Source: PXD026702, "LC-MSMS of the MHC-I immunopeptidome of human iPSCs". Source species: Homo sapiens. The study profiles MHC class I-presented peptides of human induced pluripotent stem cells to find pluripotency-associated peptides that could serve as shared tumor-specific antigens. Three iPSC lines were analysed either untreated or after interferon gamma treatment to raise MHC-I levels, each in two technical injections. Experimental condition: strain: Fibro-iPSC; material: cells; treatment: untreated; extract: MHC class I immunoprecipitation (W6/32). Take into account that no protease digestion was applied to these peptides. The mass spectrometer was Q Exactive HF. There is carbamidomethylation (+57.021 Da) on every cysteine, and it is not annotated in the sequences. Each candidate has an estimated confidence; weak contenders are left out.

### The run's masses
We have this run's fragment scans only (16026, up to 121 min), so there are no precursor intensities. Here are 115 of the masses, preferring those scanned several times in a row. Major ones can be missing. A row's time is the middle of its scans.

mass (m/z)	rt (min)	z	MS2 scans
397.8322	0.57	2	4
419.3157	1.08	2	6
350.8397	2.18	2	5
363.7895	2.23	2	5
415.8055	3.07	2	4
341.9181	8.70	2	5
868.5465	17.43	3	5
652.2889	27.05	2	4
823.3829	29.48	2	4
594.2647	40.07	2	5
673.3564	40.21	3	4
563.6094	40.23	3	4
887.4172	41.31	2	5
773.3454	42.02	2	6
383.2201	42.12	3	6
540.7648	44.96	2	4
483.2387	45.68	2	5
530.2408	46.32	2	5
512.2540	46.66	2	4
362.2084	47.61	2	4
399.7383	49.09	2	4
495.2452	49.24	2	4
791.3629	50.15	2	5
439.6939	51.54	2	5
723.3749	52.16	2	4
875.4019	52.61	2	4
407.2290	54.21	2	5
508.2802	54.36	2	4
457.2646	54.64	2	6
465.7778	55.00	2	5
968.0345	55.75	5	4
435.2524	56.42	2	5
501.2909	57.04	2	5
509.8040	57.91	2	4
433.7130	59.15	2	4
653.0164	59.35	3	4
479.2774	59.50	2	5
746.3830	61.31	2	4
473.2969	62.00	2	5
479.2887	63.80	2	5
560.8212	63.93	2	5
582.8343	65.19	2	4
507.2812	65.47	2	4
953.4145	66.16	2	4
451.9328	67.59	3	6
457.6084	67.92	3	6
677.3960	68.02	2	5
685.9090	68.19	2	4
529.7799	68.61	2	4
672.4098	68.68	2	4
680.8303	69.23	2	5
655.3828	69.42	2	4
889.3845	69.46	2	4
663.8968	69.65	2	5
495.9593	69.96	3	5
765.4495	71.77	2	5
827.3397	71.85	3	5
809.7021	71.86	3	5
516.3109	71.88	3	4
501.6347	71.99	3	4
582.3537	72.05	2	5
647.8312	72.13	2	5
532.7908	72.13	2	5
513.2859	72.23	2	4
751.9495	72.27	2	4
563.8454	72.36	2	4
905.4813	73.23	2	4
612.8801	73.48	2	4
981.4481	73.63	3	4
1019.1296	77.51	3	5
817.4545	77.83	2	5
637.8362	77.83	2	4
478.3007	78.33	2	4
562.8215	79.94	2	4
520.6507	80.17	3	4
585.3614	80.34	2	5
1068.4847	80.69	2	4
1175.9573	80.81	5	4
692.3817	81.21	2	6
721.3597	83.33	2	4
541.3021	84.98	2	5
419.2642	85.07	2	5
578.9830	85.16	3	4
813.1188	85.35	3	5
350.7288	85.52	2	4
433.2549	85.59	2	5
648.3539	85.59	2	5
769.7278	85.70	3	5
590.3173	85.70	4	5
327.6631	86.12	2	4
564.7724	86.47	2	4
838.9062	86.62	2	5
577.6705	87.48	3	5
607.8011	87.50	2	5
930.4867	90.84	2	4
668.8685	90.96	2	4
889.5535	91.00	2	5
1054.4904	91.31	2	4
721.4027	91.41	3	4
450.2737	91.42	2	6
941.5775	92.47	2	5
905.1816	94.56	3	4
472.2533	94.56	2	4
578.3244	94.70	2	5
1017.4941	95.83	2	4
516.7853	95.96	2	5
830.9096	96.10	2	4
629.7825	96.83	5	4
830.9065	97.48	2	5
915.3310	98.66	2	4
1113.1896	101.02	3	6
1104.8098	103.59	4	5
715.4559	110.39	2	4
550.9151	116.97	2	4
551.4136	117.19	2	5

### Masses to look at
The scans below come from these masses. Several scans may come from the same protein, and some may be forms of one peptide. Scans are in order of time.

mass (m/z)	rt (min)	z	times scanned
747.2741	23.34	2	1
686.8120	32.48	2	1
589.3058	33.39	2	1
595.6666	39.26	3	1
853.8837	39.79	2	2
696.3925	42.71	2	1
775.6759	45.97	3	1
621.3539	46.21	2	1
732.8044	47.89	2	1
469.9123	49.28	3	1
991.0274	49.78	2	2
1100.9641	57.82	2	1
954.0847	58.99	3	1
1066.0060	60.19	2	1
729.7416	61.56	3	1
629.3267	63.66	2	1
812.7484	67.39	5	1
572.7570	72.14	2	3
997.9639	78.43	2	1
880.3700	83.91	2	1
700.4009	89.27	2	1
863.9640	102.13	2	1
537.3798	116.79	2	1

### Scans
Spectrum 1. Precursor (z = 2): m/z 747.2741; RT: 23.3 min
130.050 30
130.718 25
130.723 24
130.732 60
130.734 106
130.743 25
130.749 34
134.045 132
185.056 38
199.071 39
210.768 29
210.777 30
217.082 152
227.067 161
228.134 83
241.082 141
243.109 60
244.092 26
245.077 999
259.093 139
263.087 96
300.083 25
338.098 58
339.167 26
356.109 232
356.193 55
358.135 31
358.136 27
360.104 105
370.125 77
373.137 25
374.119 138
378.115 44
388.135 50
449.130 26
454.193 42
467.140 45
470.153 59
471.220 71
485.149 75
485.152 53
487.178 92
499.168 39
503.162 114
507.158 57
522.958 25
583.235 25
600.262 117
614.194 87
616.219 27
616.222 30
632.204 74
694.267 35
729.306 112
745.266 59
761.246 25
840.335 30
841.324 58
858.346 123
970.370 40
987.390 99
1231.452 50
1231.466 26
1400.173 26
Likeliest peptide: INQDEEEEEDED (prob. 99%)
What each peak is:
- 134.05: y(1)
- 228.13: b(2)
- 241.08: EE-H2O internal
- 243.11: NQ internal
- 244.09: QD internal
- 245.08: y(2)-H2O
- 259.09: EE internal
- 263.09: y(2)
- 339.17: b(3)-NH3
- 356.11: DEE-H2O internal
- 356.19: b(3)
- 358.14: NQD internal
- 360.10: y(3)-H2O
- 370.13: EEE-H2O internal
- 373.14: QDE internal
- 374.12: DEE internal
- 378.12: y(3)
- 388.14: EEE internal
- 454.19: b(4)-NH3
- 471.22: b(4)
- 487.18: NQDE internal
- 503.16: DEEE internal
- 507.16: y(4)
- 583.24: b(5)-NH3
- 600.26: b(5)
- 729.31: b(6)
- 840.34: b(7)-H2O
- 841.32: b(7)-NH3
- 858.35: b(7)
- 970.37: b(8)-NH3
- 987.39: b(8)
- 1231.47: b(10)

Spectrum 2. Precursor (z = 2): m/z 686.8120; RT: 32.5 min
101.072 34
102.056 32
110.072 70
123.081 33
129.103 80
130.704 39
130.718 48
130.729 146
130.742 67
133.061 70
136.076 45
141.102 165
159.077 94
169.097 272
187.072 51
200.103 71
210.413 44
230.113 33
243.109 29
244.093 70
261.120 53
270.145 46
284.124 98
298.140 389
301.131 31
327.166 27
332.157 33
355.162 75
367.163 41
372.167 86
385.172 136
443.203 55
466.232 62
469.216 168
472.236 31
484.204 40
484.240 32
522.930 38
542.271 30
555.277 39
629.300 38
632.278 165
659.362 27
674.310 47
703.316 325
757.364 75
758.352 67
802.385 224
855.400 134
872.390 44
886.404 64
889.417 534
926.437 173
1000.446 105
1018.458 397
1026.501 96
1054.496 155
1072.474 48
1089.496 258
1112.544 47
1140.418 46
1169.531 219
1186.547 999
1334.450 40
Likeliest peptide: DAPAESVAYHAQN (prob. 99%)
What each peak is:
- 101.07: imm(Q)
- 102.06: imm(E)
- 110.07: imm(H)
- 133.06: y(1)
- 136.08: imm(Y)
- 141.10: AP-CO internal
- 159.08: a(2)
- 169.10: AP internal
- 187.07: b(2)
- 200.10: AQ internal
- 243.11: y(2)-H2O
- 244.09: y(2)-NH3
- 261.12: y(2)
- 284.12: b(3)
- 298.14: PAE internal
- 301.13: YH internal
- 327.17: a(4)
- 332.16: y(3)
- 355.16: b(4)
- 372.17: AYH internal
- 385.17: PAES internal
- 443.20: AYHA internal
- 469.22: y(4)
- 484.20: b(5)
- 484.24: PAESV internal
- 555.28: PAESVA internal
- 629.30: y(12)^2
- 632.28: y(5)
- 703.32: y(6)
- 802.39: y(7)
- 872.39: y(8)-NH3
- 886.40: b(9)-H2O
- 889.42: y(8)
- 1000.45: y(9)-H2O
- 1018.46: y(9)
- 1072.47: y(10)-NH3
- 1089.50: y(10)
- 1169.53: y(11)-NH3
- 1186.55: y(11)

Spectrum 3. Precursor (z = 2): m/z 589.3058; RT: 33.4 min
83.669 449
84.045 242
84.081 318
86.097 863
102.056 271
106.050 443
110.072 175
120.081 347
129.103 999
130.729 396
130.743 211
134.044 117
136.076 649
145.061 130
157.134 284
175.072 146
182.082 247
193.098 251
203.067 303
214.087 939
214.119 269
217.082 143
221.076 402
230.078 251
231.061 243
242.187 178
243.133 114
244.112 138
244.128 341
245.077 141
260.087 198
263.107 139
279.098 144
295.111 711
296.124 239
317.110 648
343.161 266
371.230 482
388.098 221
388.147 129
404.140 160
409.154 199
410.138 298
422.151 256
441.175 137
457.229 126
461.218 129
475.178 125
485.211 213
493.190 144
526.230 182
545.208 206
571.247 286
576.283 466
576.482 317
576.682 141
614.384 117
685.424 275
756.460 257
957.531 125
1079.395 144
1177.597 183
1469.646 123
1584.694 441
Likeliest peptide: IKITSAAASGGDS (prob. 99%)
What each peak is:
- 84.08: imm(K-NH3)
- 86.10: imm(L/I)
- 106.05: y(1)
- 203.07: y(2)-H2O
- 214.12: AAA internal
- 221.08: y(2)
- 230.08: GGD internal
- 242.19: b(2)
- 260.09: y(3)-H2O
- 317.11: y(4)-H2O
- 404.14: y(5)-H2O
- 422.15: y(5)
- 475.18: y(6)-H2O
- 493.19: y(6)
- 614.38: b(6)
- 685.42: b(7)
- 756.46: b(8)
- 957.53: b(11)
- 1177.60: precursor

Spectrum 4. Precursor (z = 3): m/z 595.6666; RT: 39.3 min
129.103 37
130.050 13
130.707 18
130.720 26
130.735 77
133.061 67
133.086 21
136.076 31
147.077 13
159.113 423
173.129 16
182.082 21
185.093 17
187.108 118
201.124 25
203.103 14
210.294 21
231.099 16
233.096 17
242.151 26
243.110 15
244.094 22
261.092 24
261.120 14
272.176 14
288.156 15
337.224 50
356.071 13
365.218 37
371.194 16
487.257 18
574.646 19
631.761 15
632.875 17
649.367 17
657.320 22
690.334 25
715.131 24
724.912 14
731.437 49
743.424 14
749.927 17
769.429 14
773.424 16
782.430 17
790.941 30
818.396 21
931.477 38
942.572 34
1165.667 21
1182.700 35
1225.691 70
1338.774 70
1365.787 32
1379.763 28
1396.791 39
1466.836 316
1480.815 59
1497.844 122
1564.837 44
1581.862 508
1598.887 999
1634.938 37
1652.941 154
Likeliest peptide: SVTTVDLKRKPADLQN (prob. 99%)
What each peak is:
- 133.06: y(1)
- 159.11: a(2)
- 173.13: VT-CO internal
- 185.09: TT-H2O internal
- 187.11: b(2)
- 201.12: VT internal
- 203.10: TT internal
- 242.15: LQ internal
- 243.11: y(2)-H2O
- 244.09: y(2)-NH3
- 261.12: y(2)
- 288.16: b(3)
- 371.19: b(4)-H2O
- 649.37: y(11)^2
- 657.32: y(6)
- 790.94: y(14)-H2O^2
- 1165.67: y(10)-NH3
- 1182.70: y(10)
- 1379.76: y(12)-NH3
- 1396.79: y(12)
- 1480.82: y(13)-NH3
- 1497.84: y(13)
- 1581.86: y(14)-NH3
- 1598.89: y(14)
- 1634.94: b(15)-H2O
- 1652.94: b(15)

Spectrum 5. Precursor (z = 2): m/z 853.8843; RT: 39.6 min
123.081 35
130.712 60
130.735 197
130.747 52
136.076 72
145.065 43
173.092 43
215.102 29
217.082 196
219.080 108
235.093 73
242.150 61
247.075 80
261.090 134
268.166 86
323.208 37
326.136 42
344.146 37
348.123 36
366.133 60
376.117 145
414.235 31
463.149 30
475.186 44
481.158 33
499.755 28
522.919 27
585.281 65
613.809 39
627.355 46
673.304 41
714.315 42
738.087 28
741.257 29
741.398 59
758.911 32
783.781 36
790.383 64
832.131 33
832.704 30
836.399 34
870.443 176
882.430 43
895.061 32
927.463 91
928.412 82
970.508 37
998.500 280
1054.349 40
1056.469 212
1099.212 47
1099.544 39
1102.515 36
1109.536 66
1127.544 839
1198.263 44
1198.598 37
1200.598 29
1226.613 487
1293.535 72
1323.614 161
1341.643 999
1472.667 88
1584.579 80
Likeliest peptide: ATLQGRNEGAEVDMES (prob. 99%)
What each peak is:
- 173.09: b(2)
- 215.10: VD internal
- 217.08: y(2)-H2O
- 219.08: DM-CO internal
- 235.09: y(2)
- 242.15: LQ internal
- 247.08: DM internal
- 261.09: ME internal
- 268.17: b(3)-H2O
- 326.14: EVD-H2O internal
- 344.15: EVD internal
- 348.12: y(3)-H2O
- 366.13: y(3)
- 376.12: DME internal
- 414.24: b(4)
- 463.15: y(4)-H2O
- 475.19: EVDM internal
- 481.16: y(4)
- 499.76: b(10)^2
- 613.81: b(12)^2
- 627.36: b(6)
- 741.40: b(7)
- 870.44: b(8)
- 927.46: b(9)
- 970.51: a(10)
- 998.50: b(10)
- 1099.54: a(11)
- 1109.54: b(11)-H2O
- 1127.54: b(11)
- 1226.61: b(12)
- 1293.54: y(12)
- 1341.64: b(13)
- 1472.67: b(14)

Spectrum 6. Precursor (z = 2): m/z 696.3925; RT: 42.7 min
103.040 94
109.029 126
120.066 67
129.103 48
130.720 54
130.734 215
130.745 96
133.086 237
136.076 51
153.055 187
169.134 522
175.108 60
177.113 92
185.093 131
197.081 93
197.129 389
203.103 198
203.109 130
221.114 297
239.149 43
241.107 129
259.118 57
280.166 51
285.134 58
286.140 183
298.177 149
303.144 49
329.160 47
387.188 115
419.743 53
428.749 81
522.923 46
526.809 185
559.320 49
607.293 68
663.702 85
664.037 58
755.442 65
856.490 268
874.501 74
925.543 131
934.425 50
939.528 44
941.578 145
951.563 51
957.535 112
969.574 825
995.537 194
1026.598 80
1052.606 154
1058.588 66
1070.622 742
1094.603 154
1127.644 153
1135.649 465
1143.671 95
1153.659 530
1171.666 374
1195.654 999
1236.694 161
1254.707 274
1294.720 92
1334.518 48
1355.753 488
Likeliest peptide: PVTVTRTTITTTT (prob. 99%)
What each peak is:
- 120.07: y(1)
- 169.13: a(2)
- 197.13: b(2)
- 203.10: y(2)-H2O
- 221.11: y(2)
- 280.17: b(3)-H2O
- 298.18: b(3)
- 419.74: b(8)-H2O^2
- 428.75: b(8)^2
- 526.81: b(10)-H2O^2
- 755.44: b(7)
- 856.49: b(8)
- 941.58: a(9)
- 951.56: b(9)-H2O
- 969.57: b(9)
- 995.54: y(9)
- 1052.61: b(10)-H2O
- 1070.62: b(10)
- 1094.60: y(10)
- 1143.67: a(11)
- 1153.66: b(11)-H2O
- 1171.67: b(11)
- 1195.65: y(11)
- 1254.71: b(12)-H2O
- 1294.72: y(12)

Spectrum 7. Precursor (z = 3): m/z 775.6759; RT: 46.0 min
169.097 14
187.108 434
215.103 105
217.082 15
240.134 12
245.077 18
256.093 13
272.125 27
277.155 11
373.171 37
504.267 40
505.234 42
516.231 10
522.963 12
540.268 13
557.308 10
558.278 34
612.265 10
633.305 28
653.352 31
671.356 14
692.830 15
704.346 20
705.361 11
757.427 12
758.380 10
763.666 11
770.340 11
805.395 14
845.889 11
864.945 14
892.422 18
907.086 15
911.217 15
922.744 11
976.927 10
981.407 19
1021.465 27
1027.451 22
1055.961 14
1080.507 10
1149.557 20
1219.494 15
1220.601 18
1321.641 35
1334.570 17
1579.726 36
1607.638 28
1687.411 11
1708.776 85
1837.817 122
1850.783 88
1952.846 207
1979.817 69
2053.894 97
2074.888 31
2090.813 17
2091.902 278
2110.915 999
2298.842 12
Likeliest peptide: DVGTDEEEETAKESTAEKDEL (prob. 99%)
What each peak is:
- 187.11: a(2)
- 215.10: b(2)
- 217.08: TD internal
- 245.08: DE internal
- 272.13: b(3)
- 373.17: b(4)
- 504.27: y(4)
- 633.31: y(5)
- 704.35: y(6)
- 805.40: y(7)
- 845.89: y(15)-H2O^2
- 892.42: y(8)
- 976.93: y(17)^2
- 1021.47: y(9)
- 1027.45: y(18)^2
- 1055.96: y(19)^2
- 1149.56: y(10)
- 1220.60: y(11)
- 1321.64: y(12)
- 1579.73: y(14)
- 1708.78: y(15)
- 1837.82: y(16)
- 1952.85: y(17)
- 2053.89: y(18)
- 2110.92: y(19)

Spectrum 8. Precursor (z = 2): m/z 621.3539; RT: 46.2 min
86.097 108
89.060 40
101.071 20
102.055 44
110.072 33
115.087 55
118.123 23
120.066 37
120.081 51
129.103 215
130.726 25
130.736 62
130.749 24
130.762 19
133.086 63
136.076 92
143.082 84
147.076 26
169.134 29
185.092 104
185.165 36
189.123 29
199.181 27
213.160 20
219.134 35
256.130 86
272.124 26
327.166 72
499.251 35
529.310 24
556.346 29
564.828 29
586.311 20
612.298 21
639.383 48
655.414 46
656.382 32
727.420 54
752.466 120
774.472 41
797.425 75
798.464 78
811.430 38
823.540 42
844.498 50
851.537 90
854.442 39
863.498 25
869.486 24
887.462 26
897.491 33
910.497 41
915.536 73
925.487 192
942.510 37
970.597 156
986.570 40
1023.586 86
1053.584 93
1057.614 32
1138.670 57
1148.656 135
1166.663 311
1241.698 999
Likeliest peptide: [+42.0106]-AAAAASRGVGAKLG (prob. 99%)
What each peak is:
- 86.10: imm(L/I)
- 185.09: b(2)
- 189.12: y(2)
- 256.13: b(3)
- 327.17: b(4)
- 529.31: y(12)^2
- 564.83: y(13)^2
- 797.43: b(9)
- 844.50: y(9)
- 854.44: b(10)
- 897.49: a(11)
- 915.54: y(10)
- 925.49: b(11)
- 986.57: y(11)
- 1053.58: b(12)
- 1057.61: y(12)
- 1138.67: a(13)
- 1148.66: b(13)-H2O
- 1166.66: b(13)
- 1241.70: precursor

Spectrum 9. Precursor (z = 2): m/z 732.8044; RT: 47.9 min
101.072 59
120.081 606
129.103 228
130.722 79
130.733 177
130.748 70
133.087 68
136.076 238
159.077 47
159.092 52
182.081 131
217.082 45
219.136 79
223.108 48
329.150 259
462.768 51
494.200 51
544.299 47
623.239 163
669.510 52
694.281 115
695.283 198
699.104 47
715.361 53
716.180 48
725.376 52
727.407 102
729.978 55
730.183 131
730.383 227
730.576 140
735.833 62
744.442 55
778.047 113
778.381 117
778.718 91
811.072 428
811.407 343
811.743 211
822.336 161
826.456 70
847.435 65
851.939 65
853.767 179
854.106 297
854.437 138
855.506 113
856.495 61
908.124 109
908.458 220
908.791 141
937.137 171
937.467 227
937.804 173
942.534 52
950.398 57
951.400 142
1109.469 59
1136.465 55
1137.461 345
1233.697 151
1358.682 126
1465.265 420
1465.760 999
Likeliest peptide: no reliable match

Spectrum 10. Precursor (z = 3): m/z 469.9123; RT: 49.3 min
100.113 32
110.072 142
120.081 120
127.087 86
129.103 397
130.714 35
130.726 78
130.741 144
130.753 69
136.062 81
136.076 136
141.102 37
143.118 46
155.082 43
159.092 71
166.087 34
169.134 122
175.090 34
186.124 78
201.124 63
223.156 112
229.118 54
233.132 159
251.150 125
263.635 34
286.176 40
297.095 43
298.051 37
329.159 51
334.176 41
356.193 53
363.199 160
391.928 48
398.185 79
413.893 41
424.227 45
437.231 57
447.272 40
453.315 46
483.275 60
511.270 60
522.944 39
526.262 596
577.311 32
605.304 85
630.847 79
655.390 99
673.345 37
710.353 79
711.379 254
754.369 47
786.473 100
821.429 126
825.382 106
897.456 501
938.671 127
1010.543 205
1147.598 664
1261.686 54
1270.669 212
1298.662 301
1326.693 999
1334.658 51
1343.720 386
Likeliest peptide: M[+15.9949]LHIWGKYTRS (prob. 99%)
What each peak is:
- 110.07: imm(H)
- 136.08: imm(Y)
- 159.09: imm(W)
- 233.13: a(2)
- 263.64: y(4)^2
- 356.19: y(6)^2
- 363.20: y(3)
- 398.19: b(3)
- 437.23: HIW internal
- 447.27: b(4)-CH4SO
- 483.28: a(4)
- 511.27: b(4)
- 526.26: y(4)
- 630.85: y(10)^2
- 711.38: y(6)
- 754.37: b(6)
- 897.46: y(7)
- 1010.54: y(8)
- 1147.60: y(9)

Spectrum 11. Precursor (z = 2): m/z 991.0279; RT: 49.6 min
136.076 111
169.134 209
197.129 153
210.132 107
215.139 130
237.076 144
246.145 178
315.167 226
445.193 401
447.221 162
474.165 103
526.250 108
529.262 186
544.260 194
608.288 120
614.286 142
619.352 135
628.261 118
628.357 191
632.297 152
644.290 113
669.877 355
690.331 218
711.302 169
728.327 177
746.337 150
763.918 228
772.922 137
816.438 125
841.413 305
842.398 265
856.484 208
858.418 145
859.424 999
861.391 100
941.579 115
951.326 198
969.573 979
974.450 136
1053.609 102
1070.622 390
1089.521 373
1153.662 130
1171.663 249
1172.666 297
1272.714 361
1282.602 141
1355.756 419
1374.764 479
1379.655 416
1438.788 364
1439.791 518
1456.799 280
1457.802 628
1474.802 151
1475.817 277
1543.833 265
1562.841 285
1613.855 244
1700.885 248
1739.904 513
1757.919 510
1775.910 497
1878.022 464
Compared with scan 6, this peptide measures about 589.27 Da heavier. Recurring here: scan 6's b(2), b(8), b(9), b(10) and b(11).
Likeliest peptide: PVTVTRTTITTTTTSSSGLG (prob. 90%)
What each peak is:
- 169.13: a(2)
- 197.13: b(2)
- 246.15: y(3)
- 315.17: y(4)-H2O
- 608.29: y(7)
- 628.36: b(12)-NH3^2
- 772.92: b(15)-NH3^2
- 816.44: b(16)-NH3^2
- 856.48: b(8)
- 941.58: a(9)
- 969.57: b(9)
- 1053.61: b(10)-NH3
- 1070.62: b(10)
- 1153.66: b(11)-H2O
- 1171.66: b(11)
- 1172.67: b(11) M+1
- 1272.71: b(12)
- 1355.76: b(13)-H2O
- 1456.80: b(14)-H2O
- 1457.80: b(14)-NH3
- 1474.80: b(14)
- 1543.83: b(15)-H2O
- 1775.91: b(18)-NH3

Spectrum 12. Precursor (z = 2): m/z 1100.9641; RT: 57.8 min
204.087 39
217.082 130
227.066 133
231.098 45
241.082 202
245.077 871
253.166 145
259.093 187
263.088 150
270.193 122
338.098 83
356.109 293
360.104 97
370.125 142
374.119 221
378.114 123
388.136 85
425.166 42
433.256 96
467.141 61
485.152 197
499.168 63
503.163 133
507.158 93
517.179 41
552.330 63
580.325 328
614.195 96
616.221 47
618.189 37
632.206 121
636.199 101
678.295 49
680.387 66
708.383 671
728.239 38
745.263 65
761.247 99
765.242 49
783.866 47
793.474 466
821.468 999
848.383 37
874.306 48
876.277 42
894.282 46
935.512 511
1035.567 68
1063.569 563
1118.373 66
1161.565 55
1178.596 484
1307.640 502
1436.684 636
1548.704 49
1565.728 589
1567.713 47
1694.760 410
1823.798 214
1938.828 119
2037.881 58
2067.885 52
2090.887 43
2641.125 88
Compared with scan 1, this peptide measures about 707.38 Da heavier. The peaks in common include scan 1's y(2), y(3) and y(4). Moved by the same mass: scan 1's b(2) to 935.51 (b(7) here), b(3) to 1063.57 (b(8) here), b(4) to 1178.60 (b(9) here), b(5) to 1307.64 (b(10) here), b(6) to 1436.68 (b(11) here).
Likeliest peptide: LRYFQINQDEEEEEDED (prob. 99%)
What each peak is:
- 231.10: EE-CO internal
- 241.08: EE-H2O internal
- 245.08: y(2)-H2O
- 253.17: b(2)-NH3
- 259.09: EE internal
- 263.09: y(2)
- 270.19: b(2)
- 356.11: DEE-H2O internal
- 360.10: y(3)-H2O
- 370.13: EEE-H2O internal
- 374.12: DEE internal
- 378.11: y(3)
- 388.14: EEE internal
- 433.26: b(3)
- 503.16: DEEE internal
- 507.16: y(4)
- 517.18: EEEE internal
- 552.33: a(4)
- 580.33: b(4)
- 618.19: y(5)-H2O
- 636.20: y(5)
- 680.39: a(5)
- 708.38: b(5)
- 765.24: y(6)
- 793.47: a(6)
- 821.47: b(6)
- 876.28: y(7)-H2O
- 894.28: y(7)
- 935.51: b(7)
- 1063.57: b(8)
- 1161.57: b(9)-NH3
- 1178.60: b(9)
- 1307.64: b(10)
- 1436.68: b(11)
- 1548.70: b(12)-NH3
- 1565.73: b(12)
- 1694.76: b(13)
- 1823.80: b(14)
- 1938.83: b(15)
- 2067.89: b(16)

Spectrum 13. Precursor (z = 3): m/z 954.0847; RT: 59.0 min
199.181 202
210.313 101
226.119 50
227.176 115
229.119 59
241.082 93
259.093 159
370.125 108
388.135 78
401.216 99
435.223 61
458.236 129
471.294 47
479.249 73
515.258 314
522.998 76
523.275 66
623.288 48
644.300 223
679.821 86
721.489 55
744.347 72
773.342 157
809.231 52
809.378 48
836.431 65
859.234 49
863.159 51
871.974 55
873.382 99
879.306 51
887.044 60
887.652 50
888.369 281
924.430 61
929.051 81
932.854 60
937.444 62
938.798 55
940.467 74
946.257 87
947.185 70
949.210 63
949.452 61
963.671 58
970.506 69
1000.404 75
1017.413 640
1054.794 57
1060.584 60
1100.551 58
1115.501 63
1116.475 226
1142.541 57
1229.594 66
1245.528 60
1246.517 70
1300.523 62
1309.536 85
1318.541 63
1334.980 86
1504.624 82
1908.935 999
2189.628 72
Likeliest peptide: ILEDLKEEEEEEEEVEDEEGGPRE (prob. 90%)
What each peak is:
- 199.18: a(2)
- 227.18: b(2)
- 370.13: EEE-H2O internal
- 388.14: EEE internal
- 401.22: y(3)
- 458.24: y(4)
- 515.26: y(5)
- 644.30: y(6)
- 773.34: y(7)
- 888.37: y(8)
- 970.51: b(8)
- 1017.41: y(9)
- 1116.48: y(10)
- 1245.53: y(11)

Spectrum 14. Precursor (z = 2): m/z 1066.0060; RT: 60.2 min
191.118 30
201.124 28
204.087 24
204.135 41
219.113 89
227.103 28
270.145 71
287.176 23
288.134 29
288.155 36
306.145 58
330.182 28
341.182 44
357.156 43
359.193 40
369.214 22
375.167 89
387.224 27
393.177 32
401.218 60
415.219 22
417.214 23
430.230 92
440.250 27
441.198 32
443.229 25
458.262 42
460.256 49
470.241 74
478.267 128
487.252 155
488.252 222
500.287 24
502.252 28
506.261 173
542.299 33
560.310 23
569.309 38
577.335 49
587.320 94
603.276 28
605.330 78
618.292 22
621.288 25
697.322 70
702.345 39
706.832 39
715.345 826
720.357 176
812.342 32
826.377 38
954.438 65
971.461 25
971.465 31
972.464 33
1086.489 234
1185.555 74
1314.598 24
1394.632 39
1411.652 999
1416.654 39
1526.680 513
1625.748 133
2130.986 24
Likeliest peptide: FASSLVDPEVDQQPMGPEGK (prob. 99%)
What each peak is:
- 191.12: a(2)
- 201.12: SL internal
- 204.14: y(2)
- 219.11: b(2)
- 227.10: PE internal
- 270.15: SSL-H2O internal
- 288.13: b(3)-H2O
- 288.16: SSL internal
- 306.15: b(3)
- 359.19: ASSL internal
- 375.17: b(4)-H2O
- 387.22: SSLV internal
- 393.18: b(4)
- 415.22: SLVD internal
- 430.23: y(4)
- 441.20: VDPE internal
- 478.27: a(5)
- 487.25: y(5)
- 488.25: b(5)-H2O
- 506.26: b(5)
- 577.34: a(6)
- 587.32: b(6)-H2O
- 605.33: b(6)
- 618.29: y(6)
- 702.35: b(7)-H2O
- 715.35: y(7)
- 720.36: b(7)
- 826.38: y(8)-NH3
- 954.44: y(9)-NH3
- 971.46: y(9)
- 1086.49: y(10)
- 1185.56: y(11)
- 1314.60: y(12)
- 1394.63: y(13)-NH3
- 1411.65: y(13)
- 1416.65: b(13)
- 1526.68: y(14)
- 1625.75: y(15)

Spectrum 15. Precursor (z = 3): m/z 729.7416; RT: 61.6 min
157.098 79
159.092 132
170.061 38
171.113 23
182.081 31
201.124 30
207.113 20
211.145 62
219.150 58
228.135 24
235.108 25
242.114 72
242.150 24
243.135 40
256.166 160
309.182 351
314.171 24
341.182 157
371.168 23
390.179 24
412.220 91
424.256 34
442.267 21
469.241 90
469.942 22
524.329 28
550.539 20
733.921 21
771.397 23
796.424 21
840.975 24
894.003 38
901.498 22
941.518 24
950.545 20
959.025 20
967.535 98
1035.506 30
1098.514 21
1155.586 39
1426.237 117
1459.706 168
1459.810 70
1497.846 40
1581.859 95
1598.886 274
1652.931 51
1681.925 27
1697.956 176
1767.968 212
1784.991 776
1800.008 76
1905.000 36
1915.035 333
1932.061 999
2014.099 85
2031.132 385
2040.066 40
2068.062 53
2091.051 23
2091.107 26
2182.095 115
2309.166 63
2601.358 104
Likeliest peptide: GVVFSVTTVDLKRKPADLQN (prob. 90%)
What each peak is:
- 157.10: b(2)
- 201.12: VT internal
- 207.11: FS-CO internal
- 235.11: FS internal
- 242.15: LQ internal
- 256.17: b(3)
- 412.22: KPAD internal
- 840.98: y(15)-NH3^2
- 941.52: y(8)
- 1497.85: y(13)
- 1581.86: y(14)-NH3
- 1598.89: y(14)
- 1697.96: y(15)
- 1767.97: y(16)-NH3
- 1784.99: y(16)
- 1915.04: y(17)-NH3
- 1932.06: y(17)
- 2014.10: y(18)-NH3
- 2031.13: y(18)

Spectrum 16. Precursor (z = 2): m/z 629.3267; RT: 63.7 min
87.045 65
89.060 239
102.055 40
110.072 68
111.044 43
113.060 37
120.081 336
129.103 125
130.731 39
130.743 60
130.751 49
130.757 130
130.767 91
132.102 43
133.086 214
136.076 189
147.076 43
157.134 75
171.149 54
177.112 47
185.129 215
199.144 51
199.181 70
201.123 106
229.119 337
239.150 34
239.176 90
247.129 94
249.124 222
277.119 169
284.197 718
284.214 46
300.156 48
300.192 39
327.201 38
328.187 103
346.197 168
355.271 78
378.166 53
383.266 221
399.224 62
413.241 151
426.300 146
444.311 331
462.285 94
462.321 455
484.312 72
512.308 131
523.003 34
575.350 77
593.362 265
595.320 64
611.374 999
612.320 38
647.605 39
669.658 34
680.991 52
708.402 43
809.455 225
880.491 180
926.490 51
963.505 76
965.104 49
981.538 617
Likeliest peptide: FETATLRSGYL (prob. 99%)
What each peak is:
- 102.06: imm(E)
- 120.08: imm(F)
- 132.10: y(1)
- 136.08: imm(Y)
- 249.12: a(2)
- 277.12: b(2)
- 346.20: y(6)-NH3^2
- 378.17: b(3)
- 595.32: y(5)
- 708.40: y(6)
- 809.46: y(7)
- 880.49: y(8)
- 963.51: b(9)
- 981.54: y(9)

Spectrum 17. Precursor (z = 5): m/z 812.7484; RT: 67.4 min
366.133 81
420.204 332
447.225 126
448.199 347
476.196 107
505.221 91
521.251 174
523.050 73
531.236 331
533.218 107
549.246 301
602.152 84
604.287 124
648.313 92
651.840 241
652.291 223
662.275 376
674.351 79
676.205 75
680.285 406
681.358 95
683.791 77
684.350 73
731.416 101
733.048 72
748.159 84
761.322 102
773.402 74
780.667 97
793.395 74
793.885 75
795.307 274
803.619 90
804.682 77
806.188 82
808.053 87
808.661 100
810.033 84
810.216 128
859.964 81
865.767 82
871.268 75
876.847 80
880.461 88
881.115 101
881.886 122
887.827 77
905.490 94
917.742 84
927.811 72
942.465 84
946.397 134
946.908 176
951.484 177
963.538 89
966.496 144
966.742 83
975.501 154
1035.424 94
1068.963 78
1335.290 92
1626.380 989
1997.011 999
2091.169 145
Likeliest peptide: unassigned

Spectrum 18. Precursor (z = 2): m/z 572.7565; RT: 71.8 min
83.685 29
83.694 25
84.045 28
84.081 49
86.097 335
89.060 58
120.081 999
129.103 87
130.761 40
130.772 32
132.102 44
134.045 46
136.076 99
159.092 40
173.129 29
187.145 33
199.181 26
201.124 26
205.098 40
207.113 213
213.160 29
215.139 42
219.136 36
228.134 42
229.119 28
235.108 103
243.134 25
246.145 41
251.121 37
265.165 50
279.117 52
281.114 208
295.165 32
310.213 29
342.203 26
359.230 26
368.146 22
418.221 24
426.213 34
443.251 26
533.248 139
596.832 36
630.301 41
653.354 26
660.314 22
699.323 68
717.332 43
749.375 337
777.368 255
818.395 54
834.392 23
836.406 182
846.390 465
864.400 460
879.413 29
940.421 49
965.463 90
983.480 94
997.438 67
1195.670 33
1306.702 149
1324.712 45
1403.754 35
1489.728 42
Likeliest peptide: FGGRDPFSFD (prob. 99%)
What each peak is:
- 120.08: imm(F)
- 134.05: y(1)
- 205.10: b(2)
- 207.11: FS-CO internal
- 235.11: FS internal
- 281.11: y(2)
- 368.15: y(3)
- 418.22: b(4)
- 426.21: GRDP internal
- 533.25: b(5)
- 630.30: b(6)
- 749.38: a(7)
- 777.37: b(7)
- 836.41: a(8)
- 846.39: b(8)-H2O
- 864.40: b(8)
- 940.42: y(8)
- 997.44: y(9)

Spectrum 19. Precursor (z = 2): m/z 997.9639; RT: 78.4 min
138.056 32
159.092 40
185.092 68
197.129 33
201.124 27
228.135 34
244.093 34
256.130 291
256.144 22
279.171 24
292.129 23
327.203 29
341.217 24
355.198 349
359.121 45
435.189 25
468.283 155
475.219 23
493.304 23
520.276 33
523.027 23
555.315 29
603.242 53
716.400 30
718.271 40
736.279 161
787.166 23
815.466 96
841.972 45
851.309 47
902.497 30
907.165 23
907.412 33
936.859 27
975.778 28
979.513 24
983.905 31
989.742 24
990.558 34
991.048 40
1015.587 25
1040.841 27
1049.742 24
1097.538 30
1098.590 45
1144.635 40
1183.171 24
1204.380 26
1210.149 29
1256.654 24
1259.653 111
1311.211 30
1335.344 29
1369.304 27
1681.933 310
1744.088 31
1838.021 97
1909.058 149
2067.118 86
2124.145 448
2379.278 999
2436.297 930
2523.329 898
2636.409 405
Likeliest peptide: IKDYPVVSIEDPFDQDD (prob. 90%)
What each peak is:
- 359.12: y(3)-H2O
- 520.28: b(4)
- 716.40: b(6)
- 718.27: y(6)-H2O
- 736.28: y(6)
- 815.47: b(7)
- 851.31: y(7)
- 902.50: b(8)
- 1015.59: b(9)
- 1144.64: b(10)
- 1259.65: b(11)

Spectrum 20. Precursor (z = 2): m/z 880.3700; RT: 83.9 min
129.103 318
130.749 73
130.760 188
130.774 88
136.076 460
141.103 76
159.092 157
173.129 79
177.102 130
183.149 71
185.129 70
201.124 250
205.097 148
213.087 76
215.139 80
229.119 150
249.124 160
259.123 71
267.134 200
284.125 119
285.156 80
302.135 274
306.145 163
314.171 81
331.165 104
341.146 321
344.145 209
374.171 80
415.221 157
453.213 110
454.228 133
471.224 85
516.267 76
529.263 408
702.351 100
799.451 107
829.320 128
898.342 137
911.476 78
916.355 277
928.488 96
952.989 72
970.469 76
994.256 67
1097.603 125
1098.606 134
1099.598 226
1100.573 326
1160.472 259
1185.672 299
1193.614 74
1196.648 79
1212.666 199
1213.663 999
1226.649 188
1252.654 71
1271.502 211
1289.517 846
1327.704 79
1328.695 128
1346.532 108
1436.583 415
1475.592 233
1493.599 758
Likeliest peptide: GGGGGGSHFDSPFEFGFT (prob. 90%)
What each peak is:
- 249.12: y(2)-H2O
- 267.13: y(2)
- 306.15: y(3)-H2O
- 374.17: PFE internal
- 453.21: y(4)-H2O
- 471.22: y(4)
- 829.32: b(10)
- 898.34: b(11)-H2O
- 916.36: b(11)
- 1160.47: b(13)
- 1271.50: b(14)-H2O
- 1289.52: b(14)
- 1436.58: b(15)
- 1475.59: b(16)-H2O
- 1493.60: b(16)

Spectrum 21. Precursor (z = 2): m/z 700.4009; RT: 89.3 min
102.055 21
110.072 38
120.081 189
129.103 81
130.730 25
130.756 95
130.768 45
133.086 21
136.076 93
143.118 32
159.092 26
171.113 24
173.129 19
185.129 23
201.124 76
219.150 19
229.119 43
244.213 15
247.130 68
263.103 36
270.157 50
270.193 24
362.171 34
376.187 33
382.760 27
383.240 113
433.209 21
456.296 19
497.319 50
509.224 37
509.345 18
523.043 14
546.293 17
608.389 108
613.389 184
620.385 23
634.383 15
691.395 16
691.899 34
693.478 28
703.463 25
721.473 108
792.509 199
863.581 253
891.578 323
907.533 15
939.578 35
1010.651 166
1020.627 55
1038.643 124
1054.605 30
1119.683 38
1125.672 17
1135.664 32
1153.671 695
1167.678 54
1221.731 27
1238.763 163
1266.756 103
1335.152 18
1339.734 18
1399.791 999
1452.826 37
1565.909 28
Likeliest peptide: [+42.0106]-ARLPKLAVFDLD (prob. 99%)
What each peak is:
- 120.08: imm(F)
- 143.12: AV-CO internal
- 171.11: AV internal
- 185.13: LA internal
- 229.12: y(2)-H2O
- 247.13: y(2)
- 263.10: FD internal
- 270.16: b(2)
- 270.19: RL internal
- 362.17: VFD internal
- 376.19: FDL internal
- 383.24: b(3)
- 433.21: AVFD internal
- 509.22: y(4)
- 509.35: PKLAV internal
- 608.39: b(5)
- 691.40: precursor-H2O^2
- 693.48: a(6)
- 703.46: b(6)-H2O
- 721.47: b(6)
- 792.51: b(7)
- 863.58: a(8)
- 891.58: b(8)
- 1010.65: a(9)
- 1020.63: b(9)-H2O
- 1038.64: b(9)
- 1125.67: a(10)
- 1135.66: b(10)-H2O
- 1153.67: b(10)
- 1238.76: a(11)
- 1266.76: b(11)
- 1399.79: precursor

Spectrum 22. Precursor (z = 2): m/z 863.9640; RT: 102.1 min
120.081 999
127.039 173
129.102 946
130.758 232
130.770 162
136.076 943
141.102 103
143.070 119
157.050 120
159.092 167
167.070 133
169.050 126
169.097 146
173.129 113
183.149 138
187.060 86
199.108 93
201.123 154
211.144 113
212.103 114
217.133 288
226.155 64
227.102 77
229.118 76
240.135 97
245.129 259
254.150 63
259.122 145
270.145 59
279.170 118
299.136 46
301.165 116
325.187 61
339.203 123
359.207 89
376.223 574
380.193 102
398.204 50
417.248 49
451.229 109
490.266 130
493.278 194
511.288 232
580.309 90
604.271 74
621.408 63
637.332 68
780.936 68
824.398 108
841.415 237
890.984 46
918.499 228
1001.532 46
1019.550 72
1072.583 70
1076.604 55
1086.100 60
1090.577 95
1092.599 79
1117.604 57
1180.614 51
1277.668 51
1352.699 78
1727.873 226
Likeliest peptide: TAPAGLPSNPLAFNPFL (prob. 99%)
What each peak is:
- 120.08: imm(F)
- 240.14: APA internal
- 270.15: b(3)
- 279.17: y(2)
- 299.14: PSN internal
- 325.19: NPL internal
- 339.20: PAGL internal
- 376.22: y(3)
- 380.19: b(5)-H2O
- 398.20: b(5)
- 490.27: y(4)
- 493.28: b(6)-H2O
- 511.29: b(6)
- 580.31: PSNPLA internal
- 637.33: y(5)
- 1001.53: b(11)-H2O
- 1019.55: b(11)
- 1072.58: b(12)-H2O

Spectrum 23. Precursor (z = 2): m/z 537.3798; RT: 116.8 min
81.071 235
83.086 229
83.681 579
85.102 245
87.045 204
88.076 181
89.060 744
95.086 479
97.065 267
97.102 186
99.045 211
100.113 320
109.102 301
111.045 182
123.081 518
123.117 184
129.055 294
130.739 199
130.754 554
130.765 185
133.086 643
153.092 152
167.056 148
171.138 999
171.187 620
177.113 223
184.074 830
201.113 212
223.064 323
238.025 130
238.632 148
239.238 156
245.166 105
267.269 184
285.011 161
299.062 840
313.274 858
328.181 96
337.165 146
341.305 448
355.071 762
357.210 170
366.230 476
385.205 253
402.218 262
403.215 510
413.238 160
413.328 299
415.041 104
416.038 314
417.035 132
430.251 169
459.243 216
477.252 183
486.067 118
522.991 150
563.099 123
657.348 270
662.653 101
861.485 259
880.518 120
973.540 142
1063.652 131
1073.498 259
Likeliest peptide: unidentified

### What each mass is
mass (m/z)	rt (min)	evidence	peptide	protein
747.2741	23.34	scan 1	INQDEEEEEDED	RPL22
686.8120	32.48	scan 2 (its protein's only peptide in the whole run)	DAPAESVAYHAQN	ADNP (rests on one peptide)
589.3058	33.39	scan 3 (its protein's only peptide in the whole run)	IKITSAAASGGDS	GRAMD4 (rests on one peptide)
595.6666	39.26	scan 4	SVTTVDLKRKPADLQN	CLIC4
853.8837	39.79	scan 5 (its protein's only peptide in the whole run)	ATLQGRNEGAEVDMES	C9orf40 (rests on one peptide)
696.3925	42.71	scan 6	PVTVTRTTITTTT	MYADM
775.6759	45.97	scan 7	DVGTDEEEETAKESTAEKDEL	HSP90B1
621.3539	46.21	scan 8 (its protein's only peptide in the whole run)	[+42.0106]-AAAAASRGVGAKLG	NDUFA2 (rests on one peptide)
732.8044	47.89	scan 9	not assigned	-
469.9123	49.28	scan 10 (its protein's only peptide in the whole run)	M[+15.9949]LHIWGKYTRS	SEC61B (rests on one peptide)
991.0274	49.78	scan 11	PVTVTRTTITTTTTSSSGLG	MYADM
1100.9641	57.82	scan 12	LRYFQINQDEEEEEDED	RPL22
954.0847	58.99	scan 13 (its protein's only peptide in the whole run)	ILEDLKEEEEEEEEVEDEEGGPRE	SHFL (rests on one peptide)
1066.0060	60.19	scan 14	FASSLVDPEVDQQPMGPEGK	PATZ1
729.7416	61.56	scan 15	GVVFSVTTVDLKRKPADLQN	CLIC4
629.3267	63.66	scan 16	FETATLRSGYL	HSP90B1
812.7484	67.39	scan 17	not assigned	-
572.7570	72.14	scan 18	FGGRDPFSFD	DNAJB6
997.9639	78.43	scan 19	IKDYPVVSIEDPFDQDD	ENO1
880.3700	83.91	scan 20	GGGGGGSHFDSPFEFGFT	DNAJB6
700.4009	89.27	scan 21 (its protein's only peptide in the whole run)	[+42.0106]-ARLPKLAVFDLD	MDP1 (rests on one peptide)
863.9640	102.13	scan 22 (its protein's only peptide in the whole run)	TAPAGLPSNPLAFNPFL	CHD7 (rests on one peptide)
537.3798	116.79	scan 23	not assigned	-

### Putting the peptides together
- Scans 1 and 12: 2 peptides of Large ribosomal subunit protein eL22 (RPL22, P35268). These scans cover residues 112-128 of its 128 residues.
- Scans 4 and 15: 2 peptides of Chloride intracellular channel protein 4 (CLIC4, Q9Y696). These scans cover residues 49-68 of its 253 residues.
- Scans 6 and 11: 2 peptides of Myeloid-associated differentiation marker (MYADM, Q96S97). These scans cover residues 2-21 of its 322 residues.
- Scans 7 and 16: 2 peptides of Endoplasmin (HSP90B1, P14625). These scans cover residues 718-728 and 783-803 of its 803 residues.
- Scans 18 and 20: 2 peptides of DnaJ homolog subfamily B member 6 (DNAJB6, O75190). These scans cover residues 75-92 and 104-113 of its 326 residues.